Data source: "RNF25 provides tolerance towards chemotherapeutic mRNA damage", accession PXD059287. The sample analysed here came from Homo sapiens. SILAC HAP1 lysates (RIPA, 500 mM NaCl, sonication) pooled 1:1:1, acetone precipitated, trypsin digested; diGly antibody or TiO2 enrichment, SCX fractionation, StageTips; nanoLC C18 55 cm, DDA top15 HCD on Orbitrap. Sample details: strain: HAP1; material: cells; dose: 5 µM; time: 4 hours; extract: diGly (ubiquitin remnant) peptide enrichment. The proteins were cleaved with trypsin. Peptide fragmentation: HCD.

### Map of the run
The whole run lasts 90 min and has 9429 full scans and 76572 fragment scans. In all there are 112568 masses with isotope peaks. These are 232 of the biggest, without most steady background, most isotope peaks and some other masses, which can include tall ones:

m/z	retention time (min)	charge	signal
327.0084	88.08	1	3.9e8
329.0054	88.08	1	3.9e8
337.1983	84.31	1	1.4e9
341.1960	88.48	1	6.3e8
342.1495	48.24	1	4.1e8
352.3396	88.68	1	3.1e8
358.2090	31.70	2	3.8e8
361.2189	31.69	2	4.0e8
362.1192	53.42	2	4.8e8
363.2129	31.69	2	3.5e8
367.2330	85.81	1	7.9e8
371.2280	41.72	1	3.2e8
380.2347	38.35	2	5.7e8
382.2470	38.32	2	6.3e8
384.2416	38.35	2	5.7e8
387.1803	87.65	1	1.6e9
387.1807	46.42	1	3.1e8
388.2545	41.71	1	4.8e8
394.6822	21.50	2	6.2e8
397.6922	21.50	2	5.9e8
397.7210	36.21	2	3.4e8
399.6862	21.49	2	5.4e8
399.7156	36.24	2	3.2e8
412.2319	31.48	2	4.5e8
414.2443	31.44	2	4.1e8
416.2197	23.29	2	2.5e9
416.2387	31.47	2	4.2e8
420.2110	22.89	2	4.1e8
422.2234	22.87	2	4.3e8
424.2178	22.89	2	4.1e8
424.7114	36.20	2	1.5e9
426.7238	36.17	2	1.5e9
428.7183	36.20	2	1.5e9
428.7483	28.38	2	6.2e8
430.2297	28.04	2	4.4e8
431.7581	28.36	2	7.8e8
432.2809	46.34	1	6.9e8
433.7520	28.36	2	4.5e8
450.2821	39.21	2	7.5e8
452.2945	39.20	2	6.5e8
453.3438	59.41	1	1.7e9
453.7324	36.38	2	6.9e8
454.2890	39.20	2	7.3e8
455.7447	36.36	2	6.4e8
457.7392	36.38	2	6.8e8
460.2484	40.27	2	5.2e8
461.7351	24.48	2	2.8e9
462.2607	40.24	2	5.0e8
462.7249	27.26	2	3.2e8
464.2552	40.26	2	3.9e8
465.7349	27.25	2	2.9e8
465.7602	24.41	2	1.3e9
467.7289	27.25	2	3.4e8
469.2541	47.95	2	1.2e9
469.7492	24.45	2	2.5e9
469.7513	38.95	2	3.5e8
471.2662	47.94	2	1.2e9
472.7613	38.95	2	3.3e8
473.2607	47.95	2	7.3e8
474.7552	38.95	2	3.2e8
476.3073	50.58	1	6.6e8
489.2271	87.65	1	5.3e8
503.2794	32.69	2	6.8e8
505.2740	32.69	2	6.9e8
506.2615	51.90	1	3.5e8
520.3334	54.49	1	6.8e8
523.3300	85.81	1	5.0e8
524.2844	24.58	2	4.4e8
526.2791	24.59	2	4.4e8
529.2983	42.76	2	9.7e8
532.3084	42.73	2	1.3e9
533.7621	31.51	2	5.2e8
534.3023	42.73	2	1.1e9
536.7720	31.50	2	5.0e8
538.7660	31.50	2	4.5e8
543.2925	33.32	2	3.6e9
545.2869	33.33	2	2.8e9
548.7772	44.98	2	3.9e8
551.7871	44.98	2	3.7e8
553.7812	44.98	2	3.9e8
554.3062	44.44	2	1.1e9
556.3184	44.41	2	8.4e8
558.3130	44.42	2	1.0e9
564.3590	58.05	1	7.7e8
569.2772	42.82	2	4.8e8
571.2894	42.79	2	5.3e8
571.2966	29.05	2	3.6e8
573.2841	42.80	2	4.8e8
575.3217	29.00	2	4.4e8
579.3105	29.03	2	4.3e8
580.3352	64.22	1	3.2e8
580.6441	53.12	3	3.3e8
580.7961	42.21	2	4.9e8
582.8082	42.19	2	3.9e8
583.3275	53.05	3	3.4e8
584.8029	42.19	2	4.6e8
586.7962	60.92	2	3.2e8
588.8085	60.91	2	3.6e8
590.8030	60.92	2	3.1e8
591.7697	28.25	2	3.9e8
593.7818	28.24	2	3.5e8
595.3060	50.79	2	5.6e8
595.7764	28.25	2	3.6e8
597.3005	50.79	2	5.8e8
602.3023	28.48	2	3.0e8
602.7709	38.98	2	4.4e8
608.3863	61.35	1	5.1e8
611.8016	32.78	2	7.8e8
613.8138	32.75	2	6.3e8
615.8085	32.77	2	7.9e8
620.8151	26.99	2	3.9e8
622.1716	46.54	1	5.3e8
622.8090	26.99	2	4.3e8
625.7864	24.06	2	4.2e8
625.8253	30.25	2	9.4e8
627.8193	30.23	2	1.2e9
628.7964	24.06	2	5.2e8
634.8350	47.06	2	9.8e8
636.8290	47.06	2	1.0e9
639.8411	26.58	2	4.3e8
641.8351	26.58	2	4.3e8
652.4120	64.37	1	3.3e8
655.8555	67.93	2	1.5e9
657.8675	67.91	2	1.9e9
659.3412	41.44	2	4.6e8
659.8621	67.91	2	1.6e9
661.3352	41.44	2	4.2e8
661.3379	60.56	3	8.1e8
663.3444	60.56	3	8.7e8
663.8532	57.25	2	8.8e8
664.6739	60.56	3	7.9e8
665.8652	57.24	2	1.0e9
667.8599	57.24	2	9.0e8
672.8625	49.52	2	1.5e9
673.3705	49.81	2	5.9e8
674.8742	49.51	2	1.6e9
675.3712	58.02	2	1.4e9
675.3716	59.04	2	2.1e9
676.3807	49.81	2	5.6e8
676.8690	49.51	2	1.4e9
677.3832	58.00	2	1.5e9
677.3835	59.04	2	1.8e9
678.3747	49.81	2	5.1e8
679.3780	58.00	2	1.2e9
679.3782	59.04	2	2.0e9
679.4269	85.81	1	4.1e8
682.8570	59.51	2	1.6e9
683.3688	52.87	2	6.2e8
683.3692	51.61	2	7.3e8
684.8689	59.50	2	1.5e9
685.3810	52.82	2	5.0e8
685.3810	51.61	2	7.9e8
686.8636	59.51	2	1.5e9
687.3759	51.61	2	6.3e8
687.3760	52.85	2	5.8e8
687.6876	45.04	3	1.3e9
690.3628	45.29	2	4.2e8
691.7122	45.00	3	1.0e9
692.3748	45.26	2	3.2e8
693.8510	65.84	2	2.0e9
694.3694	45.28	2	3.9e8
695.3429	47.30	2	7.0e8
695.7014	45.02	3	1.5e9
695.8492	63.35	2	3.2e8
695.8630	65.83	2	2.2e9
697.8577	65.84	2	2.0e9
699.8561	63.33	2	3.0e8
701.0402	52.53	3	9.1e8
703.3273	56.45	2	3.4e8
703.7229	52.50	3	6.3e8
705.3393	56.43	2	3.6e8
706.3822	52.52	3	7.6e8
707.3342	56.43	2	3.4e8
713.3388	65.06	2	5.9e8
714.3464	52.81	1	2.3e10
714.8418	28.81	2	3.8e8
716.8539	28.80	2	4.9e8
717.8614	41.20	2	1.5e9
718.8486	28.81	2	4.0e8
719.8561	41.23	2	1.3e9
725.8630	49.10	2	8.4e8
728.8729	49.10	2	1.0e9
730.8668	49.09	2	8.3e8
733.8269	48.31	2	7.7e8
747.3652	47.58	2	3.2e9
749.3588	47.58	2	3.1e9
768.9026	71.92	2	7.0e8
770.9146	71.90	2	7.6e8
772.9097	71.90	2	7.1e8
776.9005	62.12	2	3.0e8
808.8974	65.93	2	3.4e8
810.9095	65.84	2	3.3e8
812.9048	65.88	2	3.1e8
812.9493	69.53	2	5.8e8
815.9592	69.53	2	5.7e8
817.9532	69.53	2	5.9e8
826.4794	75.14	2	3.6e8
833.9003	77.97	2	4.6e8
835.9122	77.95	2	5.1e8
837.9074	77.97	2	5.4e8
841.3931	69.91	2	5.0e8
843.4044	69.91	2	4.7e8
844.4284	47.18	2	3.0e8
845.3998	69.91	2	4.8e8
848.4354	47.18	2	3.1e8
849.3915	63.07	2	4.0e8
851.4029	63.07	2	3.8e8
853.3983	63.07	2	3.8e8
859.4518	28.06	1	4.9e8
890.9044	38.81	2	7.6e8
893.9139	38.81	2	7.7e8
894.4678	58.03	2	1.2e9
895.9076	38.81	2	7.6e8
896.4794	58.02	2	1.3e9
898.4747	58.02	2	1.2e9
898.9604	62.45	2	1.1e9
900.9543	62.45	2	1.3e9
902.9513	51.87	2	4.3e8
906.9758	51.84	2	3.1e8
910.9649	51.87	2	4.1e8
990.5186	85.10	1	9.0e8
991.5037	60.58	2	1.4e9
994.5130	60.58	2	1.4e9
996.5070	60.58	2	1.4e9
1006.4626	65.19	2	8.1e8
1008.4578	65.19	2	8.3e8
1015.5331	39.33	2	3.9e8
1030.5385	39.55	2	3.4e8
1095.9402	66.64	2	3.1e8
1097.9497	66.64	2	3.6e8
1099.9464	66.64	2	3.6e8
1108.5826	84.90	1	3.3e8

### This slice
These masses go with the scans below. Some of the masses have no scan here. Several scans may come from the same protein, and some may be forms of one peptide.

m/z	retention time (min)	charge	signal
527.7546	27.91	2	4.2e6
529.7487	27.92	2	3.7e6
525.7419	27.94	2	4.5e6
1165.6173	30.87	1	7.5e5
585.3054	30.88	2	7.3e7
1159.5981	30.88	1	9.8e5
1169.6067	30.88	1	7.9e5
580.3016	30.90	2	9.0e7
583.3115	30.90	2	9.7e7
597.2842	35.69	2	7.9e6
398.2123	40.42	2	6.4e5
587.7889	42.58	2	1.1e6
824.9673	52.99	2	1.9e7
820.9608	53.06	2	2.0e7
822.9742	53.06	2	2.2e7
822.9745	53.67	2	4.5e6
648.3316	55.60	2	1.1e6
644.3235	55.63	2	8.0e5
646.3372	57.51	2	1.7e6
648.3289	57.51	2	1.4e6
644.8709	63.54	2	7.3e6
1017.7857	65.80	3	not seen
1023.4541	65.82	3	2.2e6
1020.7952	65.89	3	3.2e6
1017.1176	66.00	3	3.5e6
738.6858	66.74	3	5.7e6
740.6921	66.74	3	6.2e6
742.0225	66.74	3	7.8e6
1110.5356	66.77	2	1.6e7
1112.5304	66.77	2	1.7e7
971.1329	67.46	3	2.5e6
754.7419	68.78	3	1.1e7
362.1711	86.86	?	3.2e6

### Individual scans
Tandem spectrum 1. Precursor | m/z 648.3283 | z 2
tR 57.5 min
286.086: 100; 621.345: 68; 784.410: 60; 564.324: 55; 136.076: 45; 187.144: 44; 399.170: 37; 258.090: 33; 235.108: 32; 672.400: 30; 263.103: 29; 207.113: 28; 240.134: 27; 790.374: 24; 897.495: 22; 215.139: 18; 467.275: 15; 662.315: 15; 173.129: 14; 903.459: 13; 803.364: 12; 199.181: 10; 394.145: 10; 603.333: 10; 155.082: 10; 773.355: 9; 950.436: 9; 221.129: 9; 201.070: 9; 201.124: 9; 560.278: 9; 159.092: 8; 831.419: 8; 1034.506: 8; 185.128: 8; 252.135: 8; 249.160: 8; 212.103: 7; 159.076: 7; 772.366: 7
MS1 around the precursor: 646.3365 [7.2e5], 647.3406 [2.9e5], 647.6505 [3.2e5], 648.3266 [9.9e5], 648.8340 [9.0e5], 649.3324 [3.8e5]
Call: GC[+125.0477]LLYGPPGTGK[+8.0142]
P(correct): 85%
Other contenders: other (prob. 15%)
Assignments: 286.086 (b2) | 621.345 (y7) | 784.410 (y8) | 564.324 (y6) | 136.076 (immonium Y) | 399.170 (b3) | 258.090 (a2) | 897.495 (y9) | 467.275 (y5) | 603.333 (y7-18) | 155.082 (internal GP) | 252.135 (internal GPP) | 159.076 (internal GT)

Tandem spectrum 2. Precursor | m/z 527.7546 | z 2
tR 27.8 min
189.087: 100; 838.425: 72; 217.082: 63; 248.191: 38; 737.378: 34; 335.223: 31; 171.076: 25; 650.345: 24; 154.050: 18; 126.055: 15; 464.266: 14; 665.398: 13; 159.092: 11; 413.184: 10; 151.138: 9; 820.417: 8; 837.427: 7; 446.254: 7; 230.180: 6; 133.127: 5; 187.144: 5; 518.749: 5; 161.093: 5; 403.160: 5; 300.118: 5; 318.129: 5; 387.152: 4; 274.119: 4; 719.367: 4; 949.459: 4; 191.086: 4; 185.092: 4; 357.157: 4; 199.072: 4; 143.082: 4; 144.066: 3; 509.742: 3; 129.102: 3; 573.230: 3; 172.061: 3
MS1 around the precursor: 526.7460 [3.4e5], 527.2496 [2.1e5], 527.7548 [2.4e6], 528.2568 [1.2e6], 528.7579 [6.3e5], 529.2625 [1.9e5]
Call: SETSWESPK(+4)
P(correct): 99%
Assignments: 189.087 (a2) | 838.425 (y7) | 217.082 (b2) | 248.191 (y2) | 737.378 (y6) | 335.223 (y3) | 650.345 (y5) | 464.266 (y4) | 159.092 (immonium W) | 151.138 (y1) | 820.417 (y7-18) | 446.254 (y4-18) | 230.180 (y2-18) | 133.127 (y1-18) | 518.749 (prec-18^2+) | 403.160 (internal SWE) | 300.118 (b3-18) | 318.129 (b3) | 387.152 (b4-18) | 274.119 (internal SW) | 719.367 (y6-18) | 949.459 (y8-18) | 185.092 (internal SP) | 199.072 (b2-18) | 573.230 (b5-18)

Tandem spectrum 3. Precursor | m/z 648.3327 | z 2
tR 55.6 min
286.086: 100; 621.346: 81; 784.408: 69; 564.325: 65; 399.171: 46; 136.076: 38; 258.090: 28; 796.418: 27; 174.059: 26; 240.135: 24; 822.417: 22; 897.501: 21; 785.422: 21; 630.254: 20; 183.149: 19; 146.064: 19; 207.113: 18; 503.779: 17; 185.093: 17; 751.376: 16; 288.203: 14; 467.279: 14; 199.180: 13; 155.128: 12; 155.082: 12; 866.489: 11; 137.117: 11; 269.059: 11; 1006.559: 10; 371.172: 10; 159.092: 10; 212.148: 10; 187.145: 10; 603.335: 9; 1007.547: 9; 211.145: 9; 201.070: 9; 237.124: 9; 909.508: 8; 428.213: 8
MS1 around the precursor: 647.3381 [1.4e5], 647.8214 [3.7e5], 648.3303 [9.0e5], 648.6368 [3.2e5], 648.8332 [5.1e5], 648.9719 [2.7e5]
Same precursor as scan 1, but 2 min earlier. Shared peaks include that scan's b2, b3, y5, y6, y7, y8 and y9.
Call: GC[+125.0477]LLYGPPGTGK[+8.0142]
P(correct): 90%
Assignments: 286.086 (b2) | 621.346 (y7) | 784.408 (y8) | 564.325 (y6) | 399.171 (b3) | 136.076 (immonium Y) | 258.090 (a2) | 897.501 (y9) | 467.279 (y5) | 155.128 (y1) | 155.082 (internal GP) | 137.117 (y1-18) | 371.172 (a3) | 212.148 (y2) | 603.335 (y7-18)

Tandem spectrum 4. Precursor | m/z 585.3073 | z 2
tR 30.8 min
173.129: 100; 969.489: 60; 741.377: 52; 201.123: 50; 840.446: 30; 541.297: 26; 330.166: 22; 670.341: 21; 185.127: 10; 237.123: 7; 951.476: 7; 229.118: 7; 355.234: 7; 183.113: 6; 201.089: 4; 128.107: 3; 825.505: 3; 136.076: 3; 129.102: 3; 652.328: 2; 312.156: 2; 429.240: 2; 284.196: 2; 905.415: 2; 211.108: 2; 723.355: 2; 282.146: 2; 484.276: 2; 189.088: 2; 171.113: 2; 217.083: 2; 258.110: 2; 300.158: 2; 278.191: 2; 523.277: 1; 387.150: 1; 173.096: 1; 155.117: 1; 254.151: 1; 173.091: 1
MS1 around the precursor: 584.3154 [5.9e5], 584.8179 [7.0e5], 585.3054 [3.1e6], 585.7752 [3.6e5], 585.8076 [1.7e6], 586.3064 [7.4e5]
Call: TVEVAEGEAVR(+10)
P(correct): 99%
Assignments: 173.129 (a2) | 969.489 (y9) | 741.377 (y7) | 201.123 (b2) | 840.446 (y8) | 541.297 (y5) | 330.166 (b3) | 670.341 (y6) | 185.127 (y1) | 951.476 (y9-18) | 229.118 (internal VE) | 355.234 (y3) | 183.113 (b2-18) | 652.328 (y6-18) | 312.156 (b3-18) | 429.240 (b4) | 284.196 (y2) | 211.108 (internal VE-18) | 282.146 (internal EVA-18) | 484.276 (y4) | 171.113 (internal VA) | 258.110 (internal AEG) | 300.158 (internal EVA) | 387.150 (internal AEGE)

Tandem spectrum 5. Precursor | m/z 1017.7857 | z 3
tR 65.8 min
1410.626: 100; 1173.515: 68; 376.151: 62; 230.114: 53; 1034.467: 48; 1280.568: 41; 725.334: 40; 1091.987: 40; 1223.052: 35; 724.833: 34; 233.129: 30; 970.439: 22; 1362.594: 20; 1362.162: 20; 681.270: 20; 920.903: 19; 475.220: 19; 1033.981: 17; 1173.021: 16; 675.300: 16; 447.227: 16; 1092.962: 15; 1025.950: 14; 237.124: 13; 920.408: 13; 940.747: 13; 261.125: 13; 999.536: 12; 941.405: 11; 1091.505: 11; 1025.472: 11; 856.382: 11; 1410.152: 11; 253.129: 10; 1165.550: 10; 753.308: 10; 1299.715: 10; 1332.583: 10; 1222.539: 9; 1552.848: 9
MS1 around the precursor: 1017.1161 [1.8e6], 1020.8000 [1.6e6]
Call: TQPYDVYDQ[+0.9840]VEFDVPVGSRGDC[+125.0477]YDR at M+2
P(correct): 90%
Assignments: 1410.626 (y23^2+) | 1173.515 (y19^2+) | 376.151 (internal PYD) | 230.114 (b2) | 1034.467 (y17^2+) | 1280.568 (y21^2+) | 725.334 (y12^2+ isotope) | 1091.987 (y18^2+) | 1223.052 (y20^2+) | 724.833 (y12^2+) | 233.129 (internal PY-28) | 681.270 (y4) | 920.903 (y15^2+ isotope) | 475.220 (internal PYDV) | 675.300 (y11^2+) | 1025.950 (y17-17^2+) | 920.408 (y15^2+) | 940.747 (y23^3+) | 261.125 (internal PY) | 1025.472 (y17-18^2+) | 1332.583 (y11-17)

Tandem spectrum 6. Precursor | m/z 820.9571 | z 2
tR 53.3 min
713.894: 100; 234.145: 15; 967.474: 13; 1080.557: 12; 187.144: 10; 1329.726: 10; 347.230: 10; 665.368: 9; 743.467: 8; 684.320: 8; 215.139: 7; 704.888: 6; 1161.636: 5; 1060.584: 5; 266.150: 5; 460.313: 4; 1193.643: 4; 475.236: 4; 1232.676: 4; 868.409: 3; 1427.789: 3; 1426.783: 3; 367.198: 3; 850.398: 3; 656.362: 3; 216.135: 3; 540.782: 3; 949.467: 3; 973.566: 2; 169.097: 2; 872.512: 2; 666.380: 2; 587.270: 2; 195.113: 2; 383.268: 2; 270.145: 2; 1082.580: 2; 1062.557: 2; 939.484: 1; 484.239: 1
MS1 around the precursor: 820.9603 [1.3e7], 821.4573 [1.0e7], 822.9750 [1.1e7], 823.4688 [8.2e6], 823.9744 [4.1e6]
Call: TLPPATSTEPSVILSK
P(correct): 99%
Assignments: 713.894 (y14^2+) | 234.145 (y2) | 187.144 (a2) | 1329.726 (y13) | 347.230 (y3) | 665.368 (y13^2+) | 743.467 (y7) | 215.139 (b2) | 704.888 (y14-18^2+) | 1161.636 (y11) | 1060.584 (y10) | 266.150 (internal PPA) | 460.313 (y4) | 1232.676 (y12) | 1427.789 (y14 isotope) | 1426.783 (y14) | 367.198 (internal PPAT) | 656.362 (y13-18^2+) | 216.135 (y2-18) | 973.566 (y9) | 169.097 (internal PA) | 872.512 (y8) | 587.270 (internal PATSTE) | 195.113 (internal PP) | 270.145 (internal PAT)

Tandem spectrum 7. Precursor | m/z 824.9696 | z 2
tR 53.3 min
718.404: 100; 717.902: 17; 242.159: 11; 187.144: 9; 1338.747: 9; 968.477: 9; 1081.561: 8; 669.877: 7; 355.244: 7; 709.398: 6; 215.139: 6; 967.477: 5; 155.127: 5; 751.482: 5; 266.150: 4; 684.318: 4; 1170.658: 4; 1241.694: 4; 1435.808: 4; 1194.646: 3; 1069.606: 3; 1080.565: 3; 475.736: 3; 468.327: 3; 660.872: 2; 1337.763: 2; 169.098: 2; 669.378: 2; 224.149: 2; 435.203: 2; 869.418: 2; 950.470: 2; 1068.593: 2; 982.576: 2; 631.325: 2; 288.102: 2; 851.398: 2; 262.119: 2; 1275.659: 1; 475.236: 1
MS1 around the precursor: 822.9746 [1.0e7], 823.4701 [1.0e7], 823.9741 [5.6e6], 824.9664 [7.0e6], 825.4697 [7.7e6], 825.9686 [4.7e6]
Compared with scan 6, the neutral mass is about 8.03 Da heavier. Recurring here: scan 6's b2. Moved by the same mass, divided by the ion's charge: scan 6's y4 to 468.327, y7 to 751.482, y13^2+ to 669.378, y14^2+ to 717.902.
Call: TLPPATSTEPSVILSK(+8)
P(correct): 99%
Assignments: 717.902 (y14^2+) | 242.159 (y2) | 187.144 (a2) | 355.244 (y3) | 215.139 (b2) | 155.127 (y1) | 751.482 (y7) | 266.150 (internal PPA) | 468.327 (y4) | 669.378 (y13^2+) | 224.149 (y2-18)

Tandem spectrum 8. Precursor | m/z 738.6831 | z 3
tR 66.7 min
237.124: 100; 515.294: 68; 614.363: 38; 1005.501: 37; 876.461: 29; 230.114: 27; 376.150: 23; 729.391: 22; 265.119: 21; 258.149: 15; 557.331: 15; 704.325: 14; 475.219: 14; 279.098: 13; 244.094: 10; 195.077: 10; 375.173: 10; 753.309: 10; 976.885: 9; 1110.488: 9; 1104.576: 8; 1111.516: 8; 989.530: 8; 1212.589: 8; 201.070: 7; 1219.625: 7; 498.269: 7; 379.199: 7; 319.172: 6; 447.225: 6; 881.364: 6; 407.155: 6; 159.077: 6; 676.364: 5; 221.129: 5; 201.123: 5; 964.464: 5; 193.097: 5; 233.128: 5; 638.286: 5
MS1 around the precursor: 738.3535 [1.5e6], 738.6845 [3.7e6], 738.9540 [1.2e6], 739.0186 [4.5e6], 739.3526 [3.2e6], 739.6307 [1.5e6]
Call: TQPYDVYDQVEFDVPVGSR
P(correct): 99%
Assignments: 515.294 (y5) | 614.363 (y6) | 1005.501 (y9) | 876.461 (y8) | 230.114 (b2) | 376.150 (internal PYD) | 729.391 (y7) | 258.149 (y5^2+) | 704.325 (b6) | 475.219 (internal PYDV) | 279.098 (internal YD) | 244.094 (internal DQ) | 753.309 (internal PYDVYD) | 1110.488 (b9) | 1104.576 (y10) | 498.269 (y5-17) | 319.172 (y3) | 407.155 (internal YDQ) | 638.286 (internal PYDVY)

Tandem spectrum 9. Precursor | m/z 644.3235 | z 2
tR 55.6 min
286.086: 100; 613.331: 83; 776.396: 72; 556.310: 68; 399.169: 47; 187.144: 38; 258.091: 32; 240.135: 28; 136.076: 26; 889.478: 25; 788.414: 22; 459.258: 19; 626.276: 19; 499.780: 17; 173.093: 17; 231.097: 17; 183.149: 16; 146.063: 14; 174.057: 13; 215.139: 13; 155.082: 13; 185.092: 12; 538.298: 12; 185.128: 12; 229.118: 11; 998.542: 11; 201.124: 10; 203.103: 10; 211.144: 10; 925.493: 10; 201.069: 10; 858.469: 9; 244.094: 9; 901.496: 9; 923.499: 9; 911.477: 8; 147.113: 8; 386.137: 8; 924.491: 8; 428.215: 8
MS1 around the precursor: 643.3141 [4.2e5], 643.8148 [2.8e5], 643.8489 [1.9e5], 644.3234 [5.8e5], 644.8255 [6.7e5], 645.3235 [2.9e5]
Relative to scan 1, this peptide measures about 8.01 Da lighter. Shared peaks include that scan's b2 and b3. Shifted by that mass: scan 1's y5 to 459.258, y6 to 556.310, y7 to 613.331, y8 to 776.396, y9 to 889.478.
Call: GC[+125.0477]LLYGPPGTGK
P(correct): 90%
Assignments: 286.086 (b2) | 613.331 (y7) | 776.396 (y8) | 556.310 (y6) | 399.169 (b3) | 258.091 (a2) | 136.076 (immonium Y) | 889.478 (y9) | 459.258 (y5) | 155.082 (internal GP) | 538.298 (y6-18) | 147.113 (y1)

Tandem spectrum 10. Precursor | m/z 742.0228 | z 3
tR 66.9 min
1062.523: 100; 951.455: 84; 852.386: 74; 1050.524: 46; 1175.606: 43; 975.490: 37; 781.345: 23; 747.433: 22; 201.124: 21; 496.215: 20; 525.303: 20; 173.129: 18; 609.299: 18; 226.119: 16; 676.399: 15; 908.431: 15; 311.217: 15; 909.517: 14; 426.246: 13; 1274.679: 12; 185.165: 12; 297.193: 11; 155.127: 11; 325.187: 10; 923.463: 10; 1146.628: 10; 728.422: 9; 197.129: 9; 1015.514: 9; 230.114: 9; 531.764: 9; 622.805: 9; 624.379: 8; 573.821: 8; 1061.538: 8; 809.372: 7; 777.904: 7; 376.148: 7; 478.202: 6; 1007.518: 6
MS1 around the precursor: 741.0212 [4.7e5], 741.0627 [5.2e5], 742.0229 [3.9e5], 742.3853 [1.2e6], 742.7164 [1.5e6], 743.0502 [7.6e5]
Against scan 8, this peptide measures about 10.02 Da heavier. Shared peaks include scan 8's b2. Shifted by that mass: scan 8's y5 to 525.303, y6 to 624.379, y9 to 1015.514.
Call: TQPYDVYDQVEFDVPVGSR(+10)
P(correct): 60%
Other contenders: other (prob. 40%)
Assignments: 525.303 (y5) | 1015.514 (y9) | 230.114 (b2) | 624.379 (y6)

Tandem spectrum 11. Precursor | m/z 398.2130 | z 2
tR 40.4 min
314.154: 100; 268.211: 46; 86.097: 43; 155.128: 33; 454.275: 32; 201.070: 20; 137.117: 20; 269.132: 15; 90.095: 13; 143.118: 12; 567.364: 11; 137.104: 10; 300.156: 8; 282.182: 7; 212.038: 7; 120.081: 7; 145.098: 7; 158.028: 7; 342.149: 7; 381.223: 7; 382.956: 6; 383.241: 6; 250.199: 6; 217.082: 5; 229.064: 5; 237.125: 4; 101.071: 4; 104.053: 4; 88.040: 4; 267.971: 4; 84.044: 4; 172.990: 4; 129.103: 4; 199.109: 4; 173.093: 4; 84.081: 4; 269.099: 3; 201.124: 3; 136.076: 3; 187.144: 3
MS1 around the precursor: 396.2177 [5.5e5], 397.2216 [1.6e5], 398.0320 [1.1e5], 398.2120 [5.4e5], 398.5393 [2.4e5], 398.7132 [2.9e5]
Call: M(ox)PPGEIK(+8)
P(correct): 85%
Other contenders: other (prob. 15%)
Assignments: 314.154 (a3) | 268.211 (y2) | 86.097 (immonium L/I) | 155.128 (y1) | 454.275 (y4) | 137.117 (y1-18) | 300.156 (internal GEI) | 342.149 (b3) | 250.199 (y2-18) | 104.053 (immonium M) | 84.044 (immonium E-18)

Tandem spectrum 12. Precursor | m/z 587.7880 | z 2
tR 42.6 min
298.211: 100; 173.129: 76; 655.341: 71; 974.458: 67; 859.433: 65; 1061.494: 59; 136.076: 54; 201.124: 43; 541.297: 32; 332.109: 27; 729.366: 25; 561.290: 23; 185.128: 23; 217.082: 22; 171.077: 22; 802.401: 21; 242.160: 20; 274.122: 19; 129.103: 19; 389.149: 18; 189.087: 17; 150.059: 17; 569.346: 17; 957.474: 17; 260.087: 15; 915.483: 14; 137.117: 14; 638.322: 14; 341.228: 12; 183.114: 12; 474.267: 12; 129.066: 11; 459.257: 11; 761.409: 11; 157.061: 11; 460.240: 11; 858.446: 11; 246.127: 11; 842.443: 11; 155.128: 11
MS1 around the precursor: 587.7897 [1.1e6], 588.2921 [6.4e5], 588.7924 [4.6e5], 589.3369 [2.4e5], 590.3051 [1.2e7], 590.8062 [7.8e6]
Call: LSDGFNGADLR(+10)
P(correct): 99%
Assignments: 298.211 (y2) | 173.129 (a2) | 655.341 (y6) | 974.458 (y9) | 859.433 (y8) | 1061.494 (y10) | 201.124 (b2) | 541.297 (y5) | 185.128 (y1) | 260.087 (internal SDG) | 183.114 (b2-18) | 129.066 (internal GA)

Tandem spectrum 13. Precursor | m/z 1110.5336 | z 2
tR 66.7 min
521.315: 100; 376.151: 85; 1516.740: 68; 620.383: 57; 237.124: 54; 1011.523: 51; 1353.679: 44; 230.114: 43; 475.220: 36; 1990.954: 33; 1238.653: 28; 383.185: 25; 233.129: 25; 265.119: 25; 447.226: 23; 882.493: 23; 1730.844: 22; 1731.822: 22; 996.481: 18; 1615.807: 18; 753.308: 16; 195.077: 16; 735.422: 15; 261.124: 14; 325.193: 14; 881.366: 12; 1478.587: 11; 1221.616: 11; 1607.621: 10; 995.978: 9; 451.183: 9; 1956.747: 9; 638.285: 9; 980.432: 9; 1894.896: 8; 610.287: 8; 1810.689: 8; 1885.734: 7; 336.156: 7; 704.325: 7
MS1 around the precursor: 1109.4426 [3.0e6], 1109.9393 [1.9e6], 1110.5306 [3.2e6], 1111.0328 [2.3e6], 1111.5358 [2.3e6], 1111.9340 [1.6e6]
Compared with scan 8, the neutral mass is about 6.03 Da heavier. Recurring here: scan 8's b2 and b6. Moved by the same mass: scan 8's y3 to 325.193, y5 to 521.315, y6 to 620.383, y9 to 1011.523.
Call: TQPYDVYDQVEFDVPVGSR(+6)
P(correct): 99%
Assignments: 521.315 (y5) | 376.151 (internal PYD) | 1516.740 (y13) | 620.383 (y6) | 1011.523 (y9) | 1353.679 (y12) | 230.114 (b2) | 475.220 (internal PYDV) | 1990.954 (y17) | 1238.653 (y11) | 233.129 (internal PY-28) | 1730.844 (y15) | 996.481 (y17^2+ isotope) | 1615.807 (y14) | 753.308 (internal PYDVYD) | 261.124 (internal PY) | 325.193 (y3) | 1221.616 (y11-17) | 995.978 (y17^2+) | 638.285 (internal PYDVY) | 704.325 (b6)

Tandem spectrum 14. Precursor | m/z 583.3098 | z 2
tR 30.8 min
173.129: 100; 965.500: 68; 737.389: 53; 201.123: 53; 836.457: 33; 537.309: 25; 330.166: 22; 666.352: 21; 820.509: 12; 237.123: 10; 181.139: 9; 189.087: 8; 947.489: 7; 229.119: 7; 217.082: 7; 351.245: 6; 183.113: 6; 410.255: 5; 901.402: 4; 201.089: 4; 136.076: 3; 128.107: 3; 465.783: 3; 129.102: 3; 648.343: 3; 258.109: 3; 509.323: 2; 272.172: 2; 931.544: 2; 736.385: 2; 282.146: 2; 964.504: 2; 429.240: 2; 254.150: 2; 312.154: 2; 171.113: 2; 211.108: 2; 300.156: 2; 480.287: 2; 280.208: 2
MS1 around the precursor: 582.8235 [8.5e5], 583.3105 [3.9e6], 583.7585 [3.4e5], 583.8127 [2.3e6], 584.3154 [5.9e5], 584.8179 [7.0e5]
Against scan 4, the neutral mass is about 4.00 Da lighter. The peaks in common include that scan's b2 and b3. Shifted by that mass: that scan's y2 to 280.208, y3 to 351.245, y4 to 480.287, y5 to 537.309, y6 to 666.352.
Call: TVEVAEGEAVR(+6)
P(correct): 99%
Assignments: 173.129 (a2) | 965.500 (y9) | 737.389 (y7) | 201.123 (b2) | 836.457 (y8) | 537.309 (y5) | 330.166 (b3) | 666.352 (y6) | 181.139 (y1) | 947.489 (y9-18) | 229.119 (internal VE) | 351.245 (y3) | 183.113 (b2-18) | 648.343 (y6-18) | 258.109 (internal AEG) | 282.146 (internal EVA-18) | 312.154 (b3-18) | 171.113 (internal VA) | 211.108 (internal VE-18) | 300.156 (internal EVA) | 480.287 (y4) | 280.208 (y2)

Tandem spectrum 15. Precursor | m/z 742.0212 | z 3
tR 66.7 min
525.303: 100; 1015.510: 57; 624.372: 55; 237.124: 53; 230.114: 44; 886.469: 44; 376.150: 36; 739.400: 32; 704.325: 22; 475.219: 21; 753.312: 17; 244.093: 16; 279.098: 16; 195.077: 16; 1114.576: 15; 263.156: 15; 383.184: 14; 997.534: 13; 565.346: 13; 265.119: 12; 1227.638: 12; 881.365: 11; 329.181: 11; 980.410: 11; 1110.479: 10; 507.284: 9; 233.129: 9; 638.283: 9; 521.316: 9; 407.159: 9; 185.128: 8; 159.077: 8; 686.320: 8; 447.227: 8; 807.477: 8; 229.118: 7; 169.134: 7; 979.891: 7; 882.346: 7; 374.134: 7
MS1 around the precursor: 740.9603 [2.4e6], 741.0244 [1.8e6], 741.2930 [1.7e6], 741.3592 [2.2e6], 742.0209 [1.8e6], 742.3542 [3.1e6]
Compared with scan 8, the neutral mass is about 10.01 Da heavier. Shared peaks include that scan's b2, b6 and b9. Shifted by that mass, divided by the ion's charge: that scan's y3 to 329.181, y5 to 525.303, y5^2+ to 263.156, y6 to 624.372, y7 to 739.400.
Call: TQPYDVYDQVEFDVPVGSR(+10)
P(correct): 99%
Assignments: 525.303 (y5) | 1015.510 (y9) | 624.372 (y6) | 230.114 (b2) | 886.469 (y8) | 376.150 (internal PYD) | 739.400 (y7) | 704.325 (b6) | 475.219 (internal PYDV) | 753.312 (internal PYDVYD) | 244.093 (internal DQ) | 279.098 (internal YD) | 1114.576 (y10) | 263.156 (y5^2+) | 329.181 (y3) | 1110.479 (b9) | 638.283 (internal PYDVY) | 407.159 (internal YDQ) | 185.128 (y1) | 686.320 (b6-18) | 229.118 (internal VE)

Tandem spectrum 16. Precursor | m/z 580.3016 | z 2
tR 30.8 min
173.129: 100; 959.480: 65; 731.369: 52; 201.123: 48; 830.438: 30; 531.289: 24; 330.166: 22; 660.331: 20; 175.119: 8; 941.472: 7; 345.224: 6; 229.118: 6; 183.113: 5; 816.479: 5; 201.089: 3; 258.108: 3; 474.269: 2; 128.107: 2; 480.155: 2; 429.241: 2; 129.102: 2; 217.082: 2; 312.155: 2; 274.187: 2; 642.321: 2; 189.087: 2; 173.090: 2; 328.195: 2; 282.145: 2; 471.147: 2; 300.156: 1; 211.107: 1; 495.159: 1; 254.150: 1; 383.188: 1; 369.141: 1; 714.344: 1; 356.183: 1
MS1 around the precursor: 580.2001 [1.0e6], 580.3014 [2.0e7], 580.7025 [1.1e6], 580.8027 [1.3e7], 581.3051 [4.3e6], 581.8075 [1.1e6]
Relative to scan 14, this peptide measures about 6.02 Da lighter. The peaks in common include scan 14's b2 and b3. Shifted by that mass: scan 14's y1 to 175.119, y2 to 274.187, y3 to 345.224, y4 to 474.269, y5 to 531.289.
Call: TVEVAEGEAVR
P(correct): 99%
Assignments: 173.129 (a2) | 959.480 (y9) | 731.369 (y7) | 201.123 (b2) | 830.438 (y8) | 531.289 (y5) | 330.166 (b3) | 660.331 (y6) | 175.119 (y1) | 941.472 (y9-18) | 345.224 (y3) | 229.118 (internal VE) | 183.113 (b2-18) | 201.089 (internal AE) | 258.108 (internal AEG) | 474.269 (y4) | 312.155 (b3-18) | 274.187 (y2) | 642.321 (y6-18) | 173.090 (internal AE-28) | 328.195 (y3-17) | 282.145 (internal EVA-18) | 300.156 (internal EVA) | 211.107 (internal VE-18) | 714.344 (y7-17)

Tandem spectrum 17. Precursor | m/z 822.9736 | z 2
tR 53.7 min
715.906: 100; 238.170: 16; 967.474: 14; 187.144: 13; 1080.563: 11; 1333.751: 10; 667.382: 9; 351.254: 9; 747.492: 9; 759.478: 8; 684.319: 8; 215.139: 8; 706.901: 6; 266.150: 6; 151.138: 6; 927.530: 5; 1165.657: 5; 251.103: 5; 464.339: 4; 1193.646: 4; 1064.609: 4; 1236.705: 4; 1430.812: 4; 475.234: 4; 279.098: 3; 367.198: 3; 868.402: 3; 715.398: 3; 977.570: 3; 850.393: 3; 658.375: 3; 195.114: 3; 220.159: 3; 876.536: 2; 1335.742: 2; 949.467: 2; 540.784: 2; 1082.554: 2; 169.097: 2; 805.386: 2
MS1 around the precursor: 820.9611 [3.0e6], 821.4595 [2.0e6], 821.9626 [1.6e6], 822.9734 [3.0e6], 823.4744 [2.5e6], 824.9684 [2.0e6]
Relative to scan 6, the neutral mass is about 4.03 Da heavier. Recurring here: scan 6's b2. Moved by the same mass: scan 6's y2 to 238.170, y3 to 351.254, y4 to 464.339, y7 to 747.492, y8 to 876.536.
Call: TLPPATSTEPSVILSK(+4)
P(correct): 99%
Assignments: 715.906 (y14^2+) | 238.170 (y2) | 187.144 (a2) | 1333.751 (y13) | 667.382 (y13^2+) | 351.254 (y3) | 747.492 (y7) | 215.139 (b2) | 706.901 (y14-18^2+) | 266.150 (internal PPA) | 151.138 (y1) | 1165.657 (y11) | 464.339 (y4) | 1064.609 (y10) | 1236.705 (y12) | 1430.812 (y14) | 367.198 (internal PPAT) | 658.375 (y13-18^2+) | 195.114 (internal PP) | 220.159 (y2-18) | 876.536 (y8) | 169.097 (internal PA)

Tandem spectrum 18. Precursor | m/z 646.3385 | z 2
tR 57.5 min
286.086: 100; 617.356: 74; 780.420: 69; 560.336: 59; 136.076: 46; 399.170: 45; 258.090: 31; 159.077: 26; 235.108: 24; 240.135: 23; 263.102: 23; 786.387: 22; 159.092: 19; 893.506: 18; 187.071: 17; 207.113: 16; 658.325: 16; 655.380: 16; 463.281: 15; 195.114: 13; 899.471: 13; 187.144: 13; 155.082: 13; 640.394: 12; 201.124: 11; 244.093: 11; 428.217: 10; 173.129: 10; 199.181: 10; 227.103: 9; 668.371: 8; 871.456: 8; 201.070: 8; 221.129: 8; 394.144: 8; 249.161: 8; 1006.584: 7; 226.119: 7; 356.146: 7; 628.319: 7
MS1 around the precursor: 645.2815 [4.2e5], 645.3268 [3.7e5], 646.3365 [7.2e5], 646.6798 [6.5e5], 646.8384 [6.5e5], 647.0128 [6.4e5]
Compared with scan 9, the neutral mass is about 4.03 Da heavier. The peaks in common include scan 9's b2 and b3. Shifted by that mass: scan 9's y5 to 463.281, y6 to 560.336, y7 to 617.356, y8 to 780.420, y9 to 893.506.
Call: GC[+125.0477]LLYGPPGTGK[+4.0251]
P(correct): 90%
Assignments: 286.086 (b2) | 617.356 (y7) | 780.420 (y8) | 560.336 (y6) | 136.076 (immonium Y) | 399.170 (b3) | 258.090 (a2) | 159.077 (internal GT) | 893.506 (y9) | 463.281 (y5) | 195.114 (internal PP) | 155.082 (internal GP) | 1006.584 (y10)

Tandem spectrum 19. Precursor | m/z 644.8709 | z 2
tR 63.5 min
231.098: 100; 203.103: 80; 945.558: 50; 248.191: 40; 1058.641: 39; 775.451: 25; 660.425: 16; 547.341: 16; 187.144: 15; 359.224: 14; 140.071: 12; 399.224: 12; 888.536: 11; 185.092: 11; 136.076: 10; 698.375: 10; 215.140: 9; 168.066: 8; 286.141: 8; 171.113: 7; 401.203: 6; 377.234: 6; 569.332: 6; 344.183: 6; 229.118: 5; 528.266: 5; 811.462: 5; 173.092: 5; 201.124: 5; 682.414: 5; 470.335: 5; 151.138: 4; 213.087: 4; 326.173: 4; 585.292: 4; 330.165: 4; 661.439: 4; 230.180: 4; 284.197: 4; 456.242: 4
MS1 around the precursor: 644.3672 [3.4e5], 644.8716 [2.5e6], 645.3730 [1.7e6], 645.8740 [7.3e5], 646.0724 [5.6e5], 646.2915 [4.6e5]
Call: TELGLDLGLEPK(+4)
P(correct): 99%
Assignments: 231.098 (b2) | 203.103 (a2) | 945.558 (y9) | 248.191 (y2) | 1058.641 (y10) | 775.451 (y7) | 660.425 (y6) | 547.341 (y5) | 359.224 (y3-18) | 399.224 (internal LGLD) | 888.536 (y8) | 286.141 (internal GLD) | 171.113 (internal LG) | 401.203 (b4) | 377.234 (y3) | 344.183 (b3) | 229.118 (internal LD) | 201.124 (internal LD-28) | 151.138 (y1) | 213.087 (b2-18) | 326.173 (b3-18) | 230.180 (y2-18) | 284.197 (internal LGL)

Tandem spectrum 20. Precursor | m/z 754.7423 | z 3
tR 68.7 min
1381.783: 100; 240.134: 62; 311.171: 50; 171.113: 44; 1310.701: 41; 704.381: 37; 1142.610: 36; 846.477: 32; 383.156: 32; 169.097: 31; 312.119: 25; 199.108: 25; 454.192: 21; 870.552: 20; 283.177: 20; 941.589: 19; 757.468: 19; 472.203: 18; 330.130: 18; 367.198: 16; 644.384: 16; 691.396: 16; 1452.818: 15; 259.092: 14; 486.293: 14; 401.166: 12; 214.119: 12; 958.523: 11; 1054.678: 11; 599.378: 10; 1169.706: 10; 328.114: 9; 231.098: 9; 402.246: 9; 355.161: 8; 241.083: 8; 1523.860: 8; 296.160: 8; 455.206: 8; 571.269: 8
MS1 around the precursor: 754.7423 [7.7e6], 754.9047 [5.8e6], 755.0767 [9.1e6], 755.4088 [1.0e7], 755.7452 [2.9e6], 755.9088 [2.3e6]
Call: EEAAAVPAAAPDDLALLK(gg)NLR
P(correct): 99%
Assignments: 1381.783 (y11) | 240.134 (internal PAA) | 311.171 (internal PAAA) | 171.113 (internal AV) | 846.477 (y15^2+) | 383.156 (b4-18) | 169.097 (internal PA) | 312.119 (b3-18) | 454.192 (b5-18) | 870.552 (y6) | 941.589 (y7) | 757.468 (y5) | 472.203 (b5) | 330.130 (b3) | 644.384 (y4) | 691.396 (y11^2+) | 1452.818 (y12) | 259.092 (b2) | 401.166 (b4) | 214.119 (internal AAA) | 1054.678 (y8) | 1169.706 (y9) | 328.114 (internal PDD) | 231.098 (a2) | 402.246 (y3) | 355.161 (internal AAPD) | 241.083 (b2-18) | 1523.860 (y13) | 571.269 (b6)
Likely co-fragmented peptide: TPPAPSPFDLPELK/2 at m/z 754.91, with 199.108 (b2) | 296.160 (b3) | 367.198 (b4) | 486.293 (y4) | 599.378 (y5) | 958.523 (y8) | 1142.610 (y10) | 1310.701 (y12)

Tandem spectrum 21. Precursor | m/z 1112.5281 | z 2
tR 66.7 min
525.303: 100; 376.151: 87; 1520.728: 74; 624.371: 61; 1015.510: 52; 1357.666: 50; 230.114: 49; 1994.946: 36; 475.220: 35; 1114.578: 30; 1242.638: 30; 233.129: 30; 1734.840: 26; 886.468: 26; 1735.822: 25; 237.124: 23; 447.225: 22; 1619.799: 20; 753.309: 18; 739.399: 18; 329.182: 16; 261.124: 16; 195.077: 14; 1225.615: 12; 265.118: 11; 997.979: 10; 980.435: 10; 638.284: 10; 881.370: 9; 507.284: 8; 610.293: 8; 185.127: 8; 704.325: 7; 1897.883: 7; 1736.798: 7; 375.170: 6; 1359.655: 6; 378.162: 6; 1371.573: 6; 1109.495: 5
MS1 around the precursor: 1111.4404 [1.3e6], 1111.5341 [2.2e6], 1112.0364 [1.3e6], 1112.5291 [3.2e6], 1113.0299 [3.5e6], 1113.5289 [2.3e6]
Same neutral mass as scan 15, in a different charge state and at about the same time. Shared peaks include scan 15's y1, y3, y5, y6, y7, y8, y9 and y10.
Call: TQPYDVYDQVEFDVPVGSR(+10)
P(correct): 99%
Assignments: 525.303 (y5) | 376.151 (internal PYD) | 1520.728 (y13) | 624.371 (y6) | 1015.510 (y9) | 1357.666 (y12) | 230.114 (b2) | 1994.946 (y17) | 475.220 (internal PYDV) | 1114.578 (y10) | 1242.638 (y11) | 233.129 (internal PY-28) | 886.468 (y8) | 1619.799 (y14) | 753.309 (internal PYDVYD) | 739.399 (y7) | 329.182 (y3) | 261.124 (internal PY) | 1225.615 (y11-17) | 997.979 (y17^2+) | 638.284 (internal PYDVY) | 185.127 (y1) | 704.325 (b6) | 1897.883 (y16)

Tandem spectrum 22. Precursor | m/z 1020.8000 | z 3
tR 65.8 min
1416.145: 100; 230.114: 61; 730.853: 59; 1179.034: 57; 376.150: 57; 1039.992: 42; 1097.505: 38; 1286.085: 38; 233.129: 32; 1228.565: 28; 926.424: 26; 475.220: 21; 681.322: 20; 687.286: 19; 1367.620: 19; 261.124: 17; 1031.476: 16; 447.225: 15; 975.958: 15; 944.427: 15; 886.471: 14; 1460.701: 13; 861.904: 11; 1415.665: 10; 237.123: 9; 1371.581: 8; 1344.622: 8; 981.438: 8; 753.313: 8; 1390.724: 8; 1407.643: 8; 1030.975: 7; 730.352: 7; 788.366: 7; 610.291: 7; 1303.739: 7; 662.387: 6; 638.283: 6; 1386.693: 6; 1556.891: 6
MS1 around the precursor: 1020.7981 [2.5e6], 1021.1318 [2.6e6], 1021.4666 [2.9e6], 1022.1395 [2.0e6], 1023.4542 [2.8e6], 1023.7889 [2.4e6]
Relative to scan 13, this peptide measures about 840.33 Da heavier. The peaks in common include scan 13's b2. Shifted by that mass, divided by the ion's charge: that scan's y6 to 1460.701 (y12 here), y17^2+ to 1416.145 (y23^2+ here).
Call: TQPYDVYDQVEFDVPVGSR[+6.0201]GDC[+125.0477]YDR[+6.0201]
P(correct): 90%
Assignments: 1416.145 (y23^2+) | 230.114 (b2) | 730.853 (y12^2+) | 1179.034 (y19^2+) | 376.150 (internal PYD) | 1039.992 (y17^2+) | 1097.505 (y18^2+) | 1286.085 (y21^2+) | 233.129 (internal PY-28) | 1228.565 (y20^2+) | 926.424 (y15^2+) | 475.220 (internal PYDV) | 681.322 (y11^2+) | 687.286 (y4) | 1367.620 (y22^2+) | 261.124 (internal PY) | 1031.476 (y17-17^2+) | 975.958 (y16^2+) | 944.427 (y23^3+) | 1460.701 (y12) | 861.904 (y14^2+) | 1344.622 (y11-17) | 753.313 (internal PYDVYD) | 1407.643 (y23-17^2+) | 1030.975 (y17-18^2+) | 788.366 (y13^2+) | 638.283 (internal PYDVY)

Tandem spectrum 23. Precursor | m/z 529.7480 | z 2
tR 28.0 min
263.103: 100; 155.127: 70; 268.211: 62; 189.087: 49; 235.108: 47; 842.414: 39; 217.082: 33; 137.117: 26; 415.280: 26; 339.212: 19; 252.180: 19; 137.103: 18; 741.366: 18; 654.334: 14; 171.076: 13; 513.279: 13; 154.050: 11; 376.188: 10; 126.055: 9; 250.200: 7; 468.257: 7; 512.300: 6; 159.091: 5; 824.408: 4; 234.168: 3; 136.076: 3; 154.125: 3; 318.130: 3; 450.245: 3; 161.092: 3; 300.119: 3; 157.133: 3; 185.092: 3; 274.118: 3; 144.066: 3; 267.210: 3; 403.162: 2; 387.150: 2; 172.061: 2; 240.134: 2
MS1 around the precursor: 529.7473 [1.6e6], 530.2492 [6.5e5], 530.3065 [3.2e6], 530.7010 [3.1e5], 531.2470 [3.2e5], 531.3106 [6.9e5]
Relative to scan 2, this peptide measures about 3.99 Da heavier. Shared peaks include scan 2's b2 and b3. Moved by the same mass: that scan's y1 to 155.127, y2 to 252.180, y3 to 339.212, y4 to 468.257, y5 to 654.334.
Call: SETSWESPK(+8)
P(correct): 99%
Assignments: 155.127 (y1) | 189.087 (a2) | 842.414 (y7) | 217.082 (b2) | 137.117 (y1-18) | 339.212 (y3) | 252.180 (y2) | 741.366 (y6) | 654.334 (y5) | 468.257 (y4) | 159.091 (immonium W) | 824.408 (y7-18) | 234.168 (y2-18) | 318.130 (b3) | 450.245 (y4-18) | 300.119 (b3-18) | 185.092 (internal SP) | 274.118 (internal SW) | 403.162 (internal SWE) | 387.150 (b4-18)

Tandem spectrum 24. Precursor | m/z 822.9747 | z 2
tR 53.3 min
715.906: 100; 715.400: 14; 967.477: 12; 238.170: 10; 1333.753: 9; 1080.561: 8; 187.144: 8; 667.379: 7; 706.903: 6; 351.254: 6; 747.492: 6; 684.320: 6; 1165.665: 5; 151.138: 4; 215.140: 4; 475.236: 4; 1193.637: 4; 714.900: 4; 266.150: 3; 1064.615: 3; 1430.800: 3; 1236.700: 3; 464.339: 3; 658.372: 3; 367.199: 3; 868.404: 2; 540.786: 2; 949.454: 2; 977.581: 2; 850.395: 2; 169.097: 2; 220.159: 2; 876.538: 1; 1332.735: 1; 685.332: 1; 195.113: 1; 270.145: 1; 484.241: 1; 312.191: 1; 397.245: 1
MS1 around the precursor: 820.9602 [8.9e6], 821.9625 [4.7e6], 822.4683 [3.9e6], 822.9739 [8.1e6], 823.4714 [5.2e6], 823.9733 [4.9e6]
The same precursor as scan 17 and at about the same time. The peaks in common include that scan's y8, y10, y11, y12, y13, y13^2+, y14 and y14^2+.
Call: TLPPATSTEPSVILSK(+4)
P(correct): 99%
Assignments: 715.906 (y14^2+) | 238.170 (y2) | 1333.753 (y13) | 187.144 (a2) | 667.379 (y13^2+) | 706.903 (y14-18^2+) | 351.254 (y3) | 747.492 (y7) | 1165.665 (y11) | 151.138 (y1) | 215.140 (b2) | 266.150 (internal PPA) | 1064.615 (y10) | 1430.800 (y14) | 1236.700 (y12) | 464.339 (y4) | 658.372 (y13-18^2+) | 367.199 (internal PPAT) | 977.581 (y9) | 169.097 (internal PA) | 220.159 (y2-18) | 876.538 (y8) | 195.113 (internal PP) | 270.145 (internal PAT) | 312.191 (b3) | 397.245 (internal PSVI)

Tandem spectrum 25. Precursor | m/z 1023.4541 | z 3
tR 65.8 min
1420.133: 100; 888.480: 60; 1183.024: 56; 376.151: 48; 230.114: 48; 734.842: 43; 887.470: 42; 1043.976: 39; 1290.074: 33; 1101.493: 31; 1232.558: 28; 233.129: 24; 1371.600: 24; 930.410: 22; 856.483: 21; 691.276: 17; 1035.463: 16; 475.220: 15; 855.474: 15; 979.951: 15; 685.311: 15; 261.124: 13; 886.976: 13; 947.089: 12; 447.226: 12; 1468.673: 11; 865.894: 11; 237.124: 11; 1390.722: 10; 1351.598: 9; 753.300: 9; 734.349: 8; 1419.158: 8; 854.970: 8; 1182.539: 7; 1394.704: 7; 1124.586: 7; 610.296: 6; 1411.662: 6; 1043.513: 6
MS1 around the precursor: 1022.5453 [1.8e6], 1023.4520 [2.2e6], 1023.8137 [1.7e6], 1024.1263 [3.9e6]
Compared with scan 22, this peptide measures about 7.96 Da heavier. Recurring here: that scan's b2. Shifted by that mass, divided by the ion's charge: that scan's y11^2+ to 685.311, y12 to 1468.673, y12^2+ to 734.842, y14^2+ to 865.894, y15^2+ to 930.410.
Call: TQPYDVYDQVEFDVPVGSR[+10.0083]GDC[+125.0477]YDR[+10.0083]
P(correct): 90%
Assignments: 1420.133 (y23^2+) | 1183.024 (y19^2+) | 376.151 (internal PYD) | 230.114 (b2) | 734.842 (y12^2+) | 1043.976 (y17^2+) | 1290.074 (y21^2+) | 1101.493 (y18^2+) | 1232.558 (y20^2+) | 233.129 (internal PY-28) | 1371.600 (y22^2+) | 930.410 (y15^2+) | 691.276 (y4) | 1035.463 (y17-17^2+) | 475.220 (internal PYDV) | 979.951 (y16^2+) | 685.311 (y11^2+) | 261.124 (internal PY) | 947.089 (y23^3+) | 1468.673 (y12) | 865.894 (y14^2+) | 1351.598 (y11-18)

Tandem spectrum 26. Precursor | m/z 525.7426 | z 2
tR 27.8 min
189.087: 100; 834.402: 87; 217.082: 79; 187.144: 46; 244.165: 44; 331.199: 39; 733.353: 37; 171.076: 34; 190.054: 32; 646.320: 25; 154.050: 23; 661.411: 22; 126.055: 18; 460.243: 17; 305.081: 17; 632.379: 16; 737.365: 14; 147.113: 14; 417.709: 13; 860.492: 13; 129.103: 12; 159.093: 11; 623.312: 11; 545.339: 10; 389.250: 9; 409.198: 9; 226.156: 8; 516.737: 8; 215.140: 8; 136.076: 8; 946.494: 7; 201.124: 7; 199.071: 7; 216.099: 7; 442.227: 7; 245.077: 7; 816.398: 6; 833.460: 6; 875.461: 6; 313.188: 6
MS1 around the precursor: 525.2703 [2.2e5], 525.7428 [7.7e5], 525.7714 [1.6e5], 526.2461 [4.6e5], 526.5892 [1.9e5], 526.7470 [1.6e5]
Against scan 2, this peptide measures about 4.02 Da lighter. The peaks in common include scan 2's b2. Moved by the same mass: that scan's y1 to 147.113, y2 to 244.165, y3 to 331.199, y4 to 460.243, y5 to 646.320.
Call: SETSWESPK
P(correct): 99%
Assignments: 189.087 (a2) | 834.402 (y7) | 217.082 (b2) | 244.165 (y2) | 331.199 (y3) | 733.353 (y6) | 646.320 (y5) | 460.243 (y4) | 147.113 (y1) | 417.709 (y7^2+) | 129.103 (y1-18) | 159.093 (immonium W) | 226.156 (y2-18) | 516.737 (prec-18^2+) | 199.071 (b2-18) | 442.227 (y4-18) | 816.398 (y7-18) | 313.188 (y3-18)

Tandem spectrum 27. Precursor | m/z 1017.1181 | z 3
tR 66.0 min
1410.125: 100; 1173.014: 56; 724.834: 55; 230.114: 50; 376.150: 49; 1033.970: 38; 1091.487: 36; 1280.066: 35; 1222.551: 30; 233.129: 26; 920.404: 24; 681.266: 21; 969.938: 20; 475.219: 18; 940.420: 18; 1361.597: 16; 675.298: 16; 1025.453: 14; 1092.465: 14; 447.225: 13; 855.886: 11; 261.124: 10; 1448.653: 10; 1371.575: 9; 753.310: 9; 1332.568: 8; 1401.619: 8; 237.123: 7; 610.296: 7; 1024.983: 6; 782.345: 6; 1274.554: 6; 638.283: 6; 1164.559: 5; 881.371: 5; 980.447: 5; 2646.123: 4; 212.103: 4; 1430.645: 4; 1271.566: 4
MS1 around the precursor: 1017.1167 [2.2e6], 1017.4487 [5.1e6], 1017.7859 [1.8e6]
Call: TQPYDVYDQVEFDVPVGSRGDC[+125.0477]YDR at M+1
P(correct): 90%
Assignments: 1410.125 (y23^2+) | 1173.014 (y19^2+) | 724.834 (y12^2+) | 230.114 (b2) | 376.150 (internal PYD) | 1033.970 (y17^2+) | 1091.487 (y18^2+) | 1280.066 (y21^2+) | 1222.551 (y20^2+) | 233.129 (internal PY-28) | 920.404 (y15^2+) | 681.266 (y4) | 969.938 (y16^2+) | 475.219 (internal PYDV) | 940.420 (y23^3+) | 1361.597 (y22^2+) | 675.298 (y11^2+) | 1025.453 (y17-17^2+) | 1092.465 (b9-18) | 855.886 (y14^2+) | 261.124 (internal PY) | 1448.653 (y12) | 1371.575 (b23-17^2+) | 753.310 (internal PYDVYD) | 1332.568 (y11-17) | 1401.619 (y23-17^2+) | 782.345 (y13^2+) | 638.283 (internal PYDVY) | 212.103 (b2-18) | 1430.645 (y12-18) | 1271.566 (y21-17^2+)

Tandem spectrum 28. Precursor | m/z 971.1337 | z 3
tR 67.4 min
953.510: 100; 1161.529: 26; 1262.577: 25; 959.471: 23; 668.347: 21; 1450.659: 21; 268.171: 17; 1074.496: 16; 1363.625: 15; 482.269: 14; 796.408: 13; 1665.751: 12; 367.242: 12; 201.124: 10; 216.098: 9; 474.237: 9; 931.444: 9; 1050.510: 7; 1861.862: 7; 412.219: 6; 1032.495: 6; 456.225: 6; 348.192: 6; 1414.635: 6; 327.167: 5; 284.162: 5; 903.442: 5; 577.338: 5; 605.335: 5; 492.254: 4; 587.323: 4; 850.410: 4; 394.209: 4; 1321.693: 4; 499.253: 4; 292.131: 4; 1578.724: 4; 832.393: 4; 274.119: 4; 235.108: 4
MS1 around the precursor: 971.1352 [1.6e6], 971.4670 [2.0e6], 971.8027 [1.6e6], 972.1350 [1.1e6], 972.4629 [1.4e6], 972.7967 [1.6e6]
Call: SIFSGIGSTAEPVSQSTTSDYQWDVSR(+6)
P(correct): 99%
Assignments: 1161.529 (y9) | 1262.577 (y10) | 959.471 (y7) | 668.347 (y5) | 1450.659 (y12) | 268.171 (y2) | 1074.496 (y8) | 1363.625 (y11) | 482.269 (y4) | 796.408 (y6) | 1665.751 (y14) | 367.242 (y3) | 201.124 (b2) | 216.098 (internal SQ) | 474.237 (b5-18) | 931.444 (y16^2+) | 1050.510 (b11) | 1861.862 (y16) | 412.219 (internal PVSQ) | 1032.495 (b11-18) | 348.192 (b3) | 284.162 (internal PVS) | 577.338 (a6) | 605.335 (b6) | 587.323 (b6-18) | 499.253 (internal PVSQS) | 292.131 (internal YQ) | 1578.724 (y13) | 235.108 (internal FS)

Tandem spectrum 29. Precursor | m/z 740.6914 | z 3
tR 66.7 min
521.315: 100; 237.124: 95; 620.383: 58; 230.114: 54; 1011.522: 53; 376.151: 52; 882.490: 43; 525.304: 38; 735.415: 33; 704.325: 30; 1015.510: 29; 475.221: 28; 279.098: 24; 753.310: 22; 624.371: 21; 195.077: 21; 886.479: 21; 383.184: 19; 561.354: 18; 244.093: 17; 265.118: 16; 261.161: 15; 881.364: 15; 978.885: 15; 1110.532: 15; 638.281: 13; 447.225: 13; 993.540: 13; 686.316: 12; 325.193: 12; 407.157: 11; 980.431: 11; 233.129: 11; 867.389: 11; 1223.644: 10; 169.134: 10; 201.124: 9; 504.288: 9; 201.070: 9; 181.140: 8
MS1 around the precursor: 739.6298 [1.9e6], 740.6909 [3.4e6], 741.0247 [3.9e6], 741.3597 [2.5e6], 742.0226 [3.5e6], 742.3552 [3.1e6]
Same neutral mass as scan 13, in a different charge state and at about the same time. The peaks in common include scan 13's b2, b6, y3, y5, y6 and y9.
Call: TQPYDVYDQVEFDVPVGSR(+6)
P(correct): 99%
Assignments: 521.315 (y5) | 620.383 (y6) | 230.114 (b2) | 1011.522 (y9) | 376.151 (internal PYD) | 735.415 (y7) | 704.325 (b6) | 475.221 (internal PYDV) | 279.098 (internal YD) | 753.310 (internal PYDVYD) | 244.093 (internal DQ) | 261.161 (y5^2+) | 1110.532 (prec^2+) | 638.281 (internal PYDVY) | 686.316 (b6-18) | 325.193 (y3) | 407.157 (internal YDQ) | 867.389 (b7) | 504.288 (y5-17) | 181.140 (y1)

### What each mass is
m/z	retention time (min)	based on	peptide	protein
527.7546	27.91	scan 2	SETSWESPK(+4)	MTDH
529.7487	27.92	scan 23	SETSWESPK(+8)	MTDH
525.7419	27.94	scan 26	SETSWESPK	MTDH
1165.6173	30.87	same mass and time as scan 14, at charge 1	TVEVAEGEAVR(+6)	MTDH
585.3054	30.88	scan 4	TVEVAEGEAVR(+10)	MTDH
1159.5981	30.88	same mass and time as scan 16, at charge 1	TVEVAEGEAVR	MTDH
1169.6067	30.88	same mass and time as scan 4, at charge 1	TVEVAEGEAVR(+10)	MTDH
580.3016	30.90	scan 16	TVEVAEGEAVR	MTDH
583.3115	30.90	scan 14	TVEVAEGEAVR(+6)	MTDH
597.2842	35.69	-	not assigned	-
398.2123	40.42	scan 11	M(ox)PPGEIK(+8)	NDUFS2
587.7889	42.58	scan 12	LSDGFNGADLR(+10)	PSMC6
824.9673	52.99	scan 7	TLPPATSTEPSVILSK(+8)	MTDH
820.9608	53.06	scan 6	TLPPATSTEPSVILSK	MTDH
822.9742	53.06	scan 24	TLPPATSTEPSVILSK(+4)	MTDH
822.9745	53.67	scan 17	TLPPATSTEPSVILSK(+4)	MTDH
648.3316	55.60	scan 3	GC[+125.0477]LLYGPPGTGK[+8.0142]	PSMC6
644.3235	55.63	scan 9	GC[+125.0477]LLYGPPGTGK	PSMC6
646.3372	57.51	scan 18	GC[+125.0477]LLYGPPGTGK[+4.0251]	PSMC6
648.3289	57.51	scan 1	GC[+125.0477]LLYGPPGTGK[+8.0142]	PSMC6
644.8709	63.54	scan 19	TELGLDLGLEPK(+4)	MTDH
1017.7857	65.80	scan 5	TQPYDVYDQ[+0.9840]VEFDVPVGSRGDC[+125.0477]YDR at M+2	NDUFS2
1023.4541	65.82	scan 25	TQPYDVYDQVEFDVPVGSR[+10.0083]GDC[+125.0477]YDR[+10.0083]	NDUFS2
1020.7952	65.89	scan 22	TQPYDVYDQVEFDVPVGSR[+6.0201]GDC[+125.0477]YDR[+6.0201]	NDUFS2
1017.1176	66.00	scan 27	TQPYDVYDQVEFDVPVGSRGDC[+125.0477]YDR at M+1	NDUFS2
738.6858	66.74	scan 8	TQPYDVYDQVEFDVPVGSR	NDUFS2
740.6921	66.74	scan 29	TQPYDVYDQVEFDVPVGSR(+6)	NDUFS2
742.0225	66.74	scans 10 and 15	TQPYDVYDQVEFDVPVGSR(+10)	NDUFS2
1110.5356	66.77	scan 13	TQPYDVYDQVEFDVPVGSR(+6)	NDUFS2
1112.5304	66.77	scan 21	TQPYDVYDQVEFDVPVGSR(+10)	NDUFS2
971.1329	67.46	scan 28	SIFSGIGSTAEPVSQSTTSDYQWDVSR(+6)	MTDH
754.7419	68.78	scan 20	EEAAAVPAAAPDDLALLK(gg)NLR	MTDH
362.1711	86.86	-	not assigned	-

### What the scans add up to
- Scans 1, 3, 9, 12 and 18: 2 peptides of 26S proteasome regulatory subunit 10B (PSMC6, P62333). These scans cover residues 169-180 and 334-344 of its 389 residues.
- Scans 2, 4, 6, 7, 14, 16, 17, 19, 20, 23, 24, 26 and 28: 6 peptides of Protein LYRIC (MTDH, Q86UE4). These scans cover residues 34-45, 90-110, 132-142, 344-370, 511-526 and 562-570 of its 582 residues.
- Scans 5, 8, 11, 13, 15, 21, 22, 25, 27 and 29: 3 peptides of NADH dehydrogenase [ubiquinone] iron-sulfur protein 2, mitochondrial (NDUFS2, O75306). These scans cover residues 305-329 and 351-357 of its 463 residues. Scan 10 may belong here too.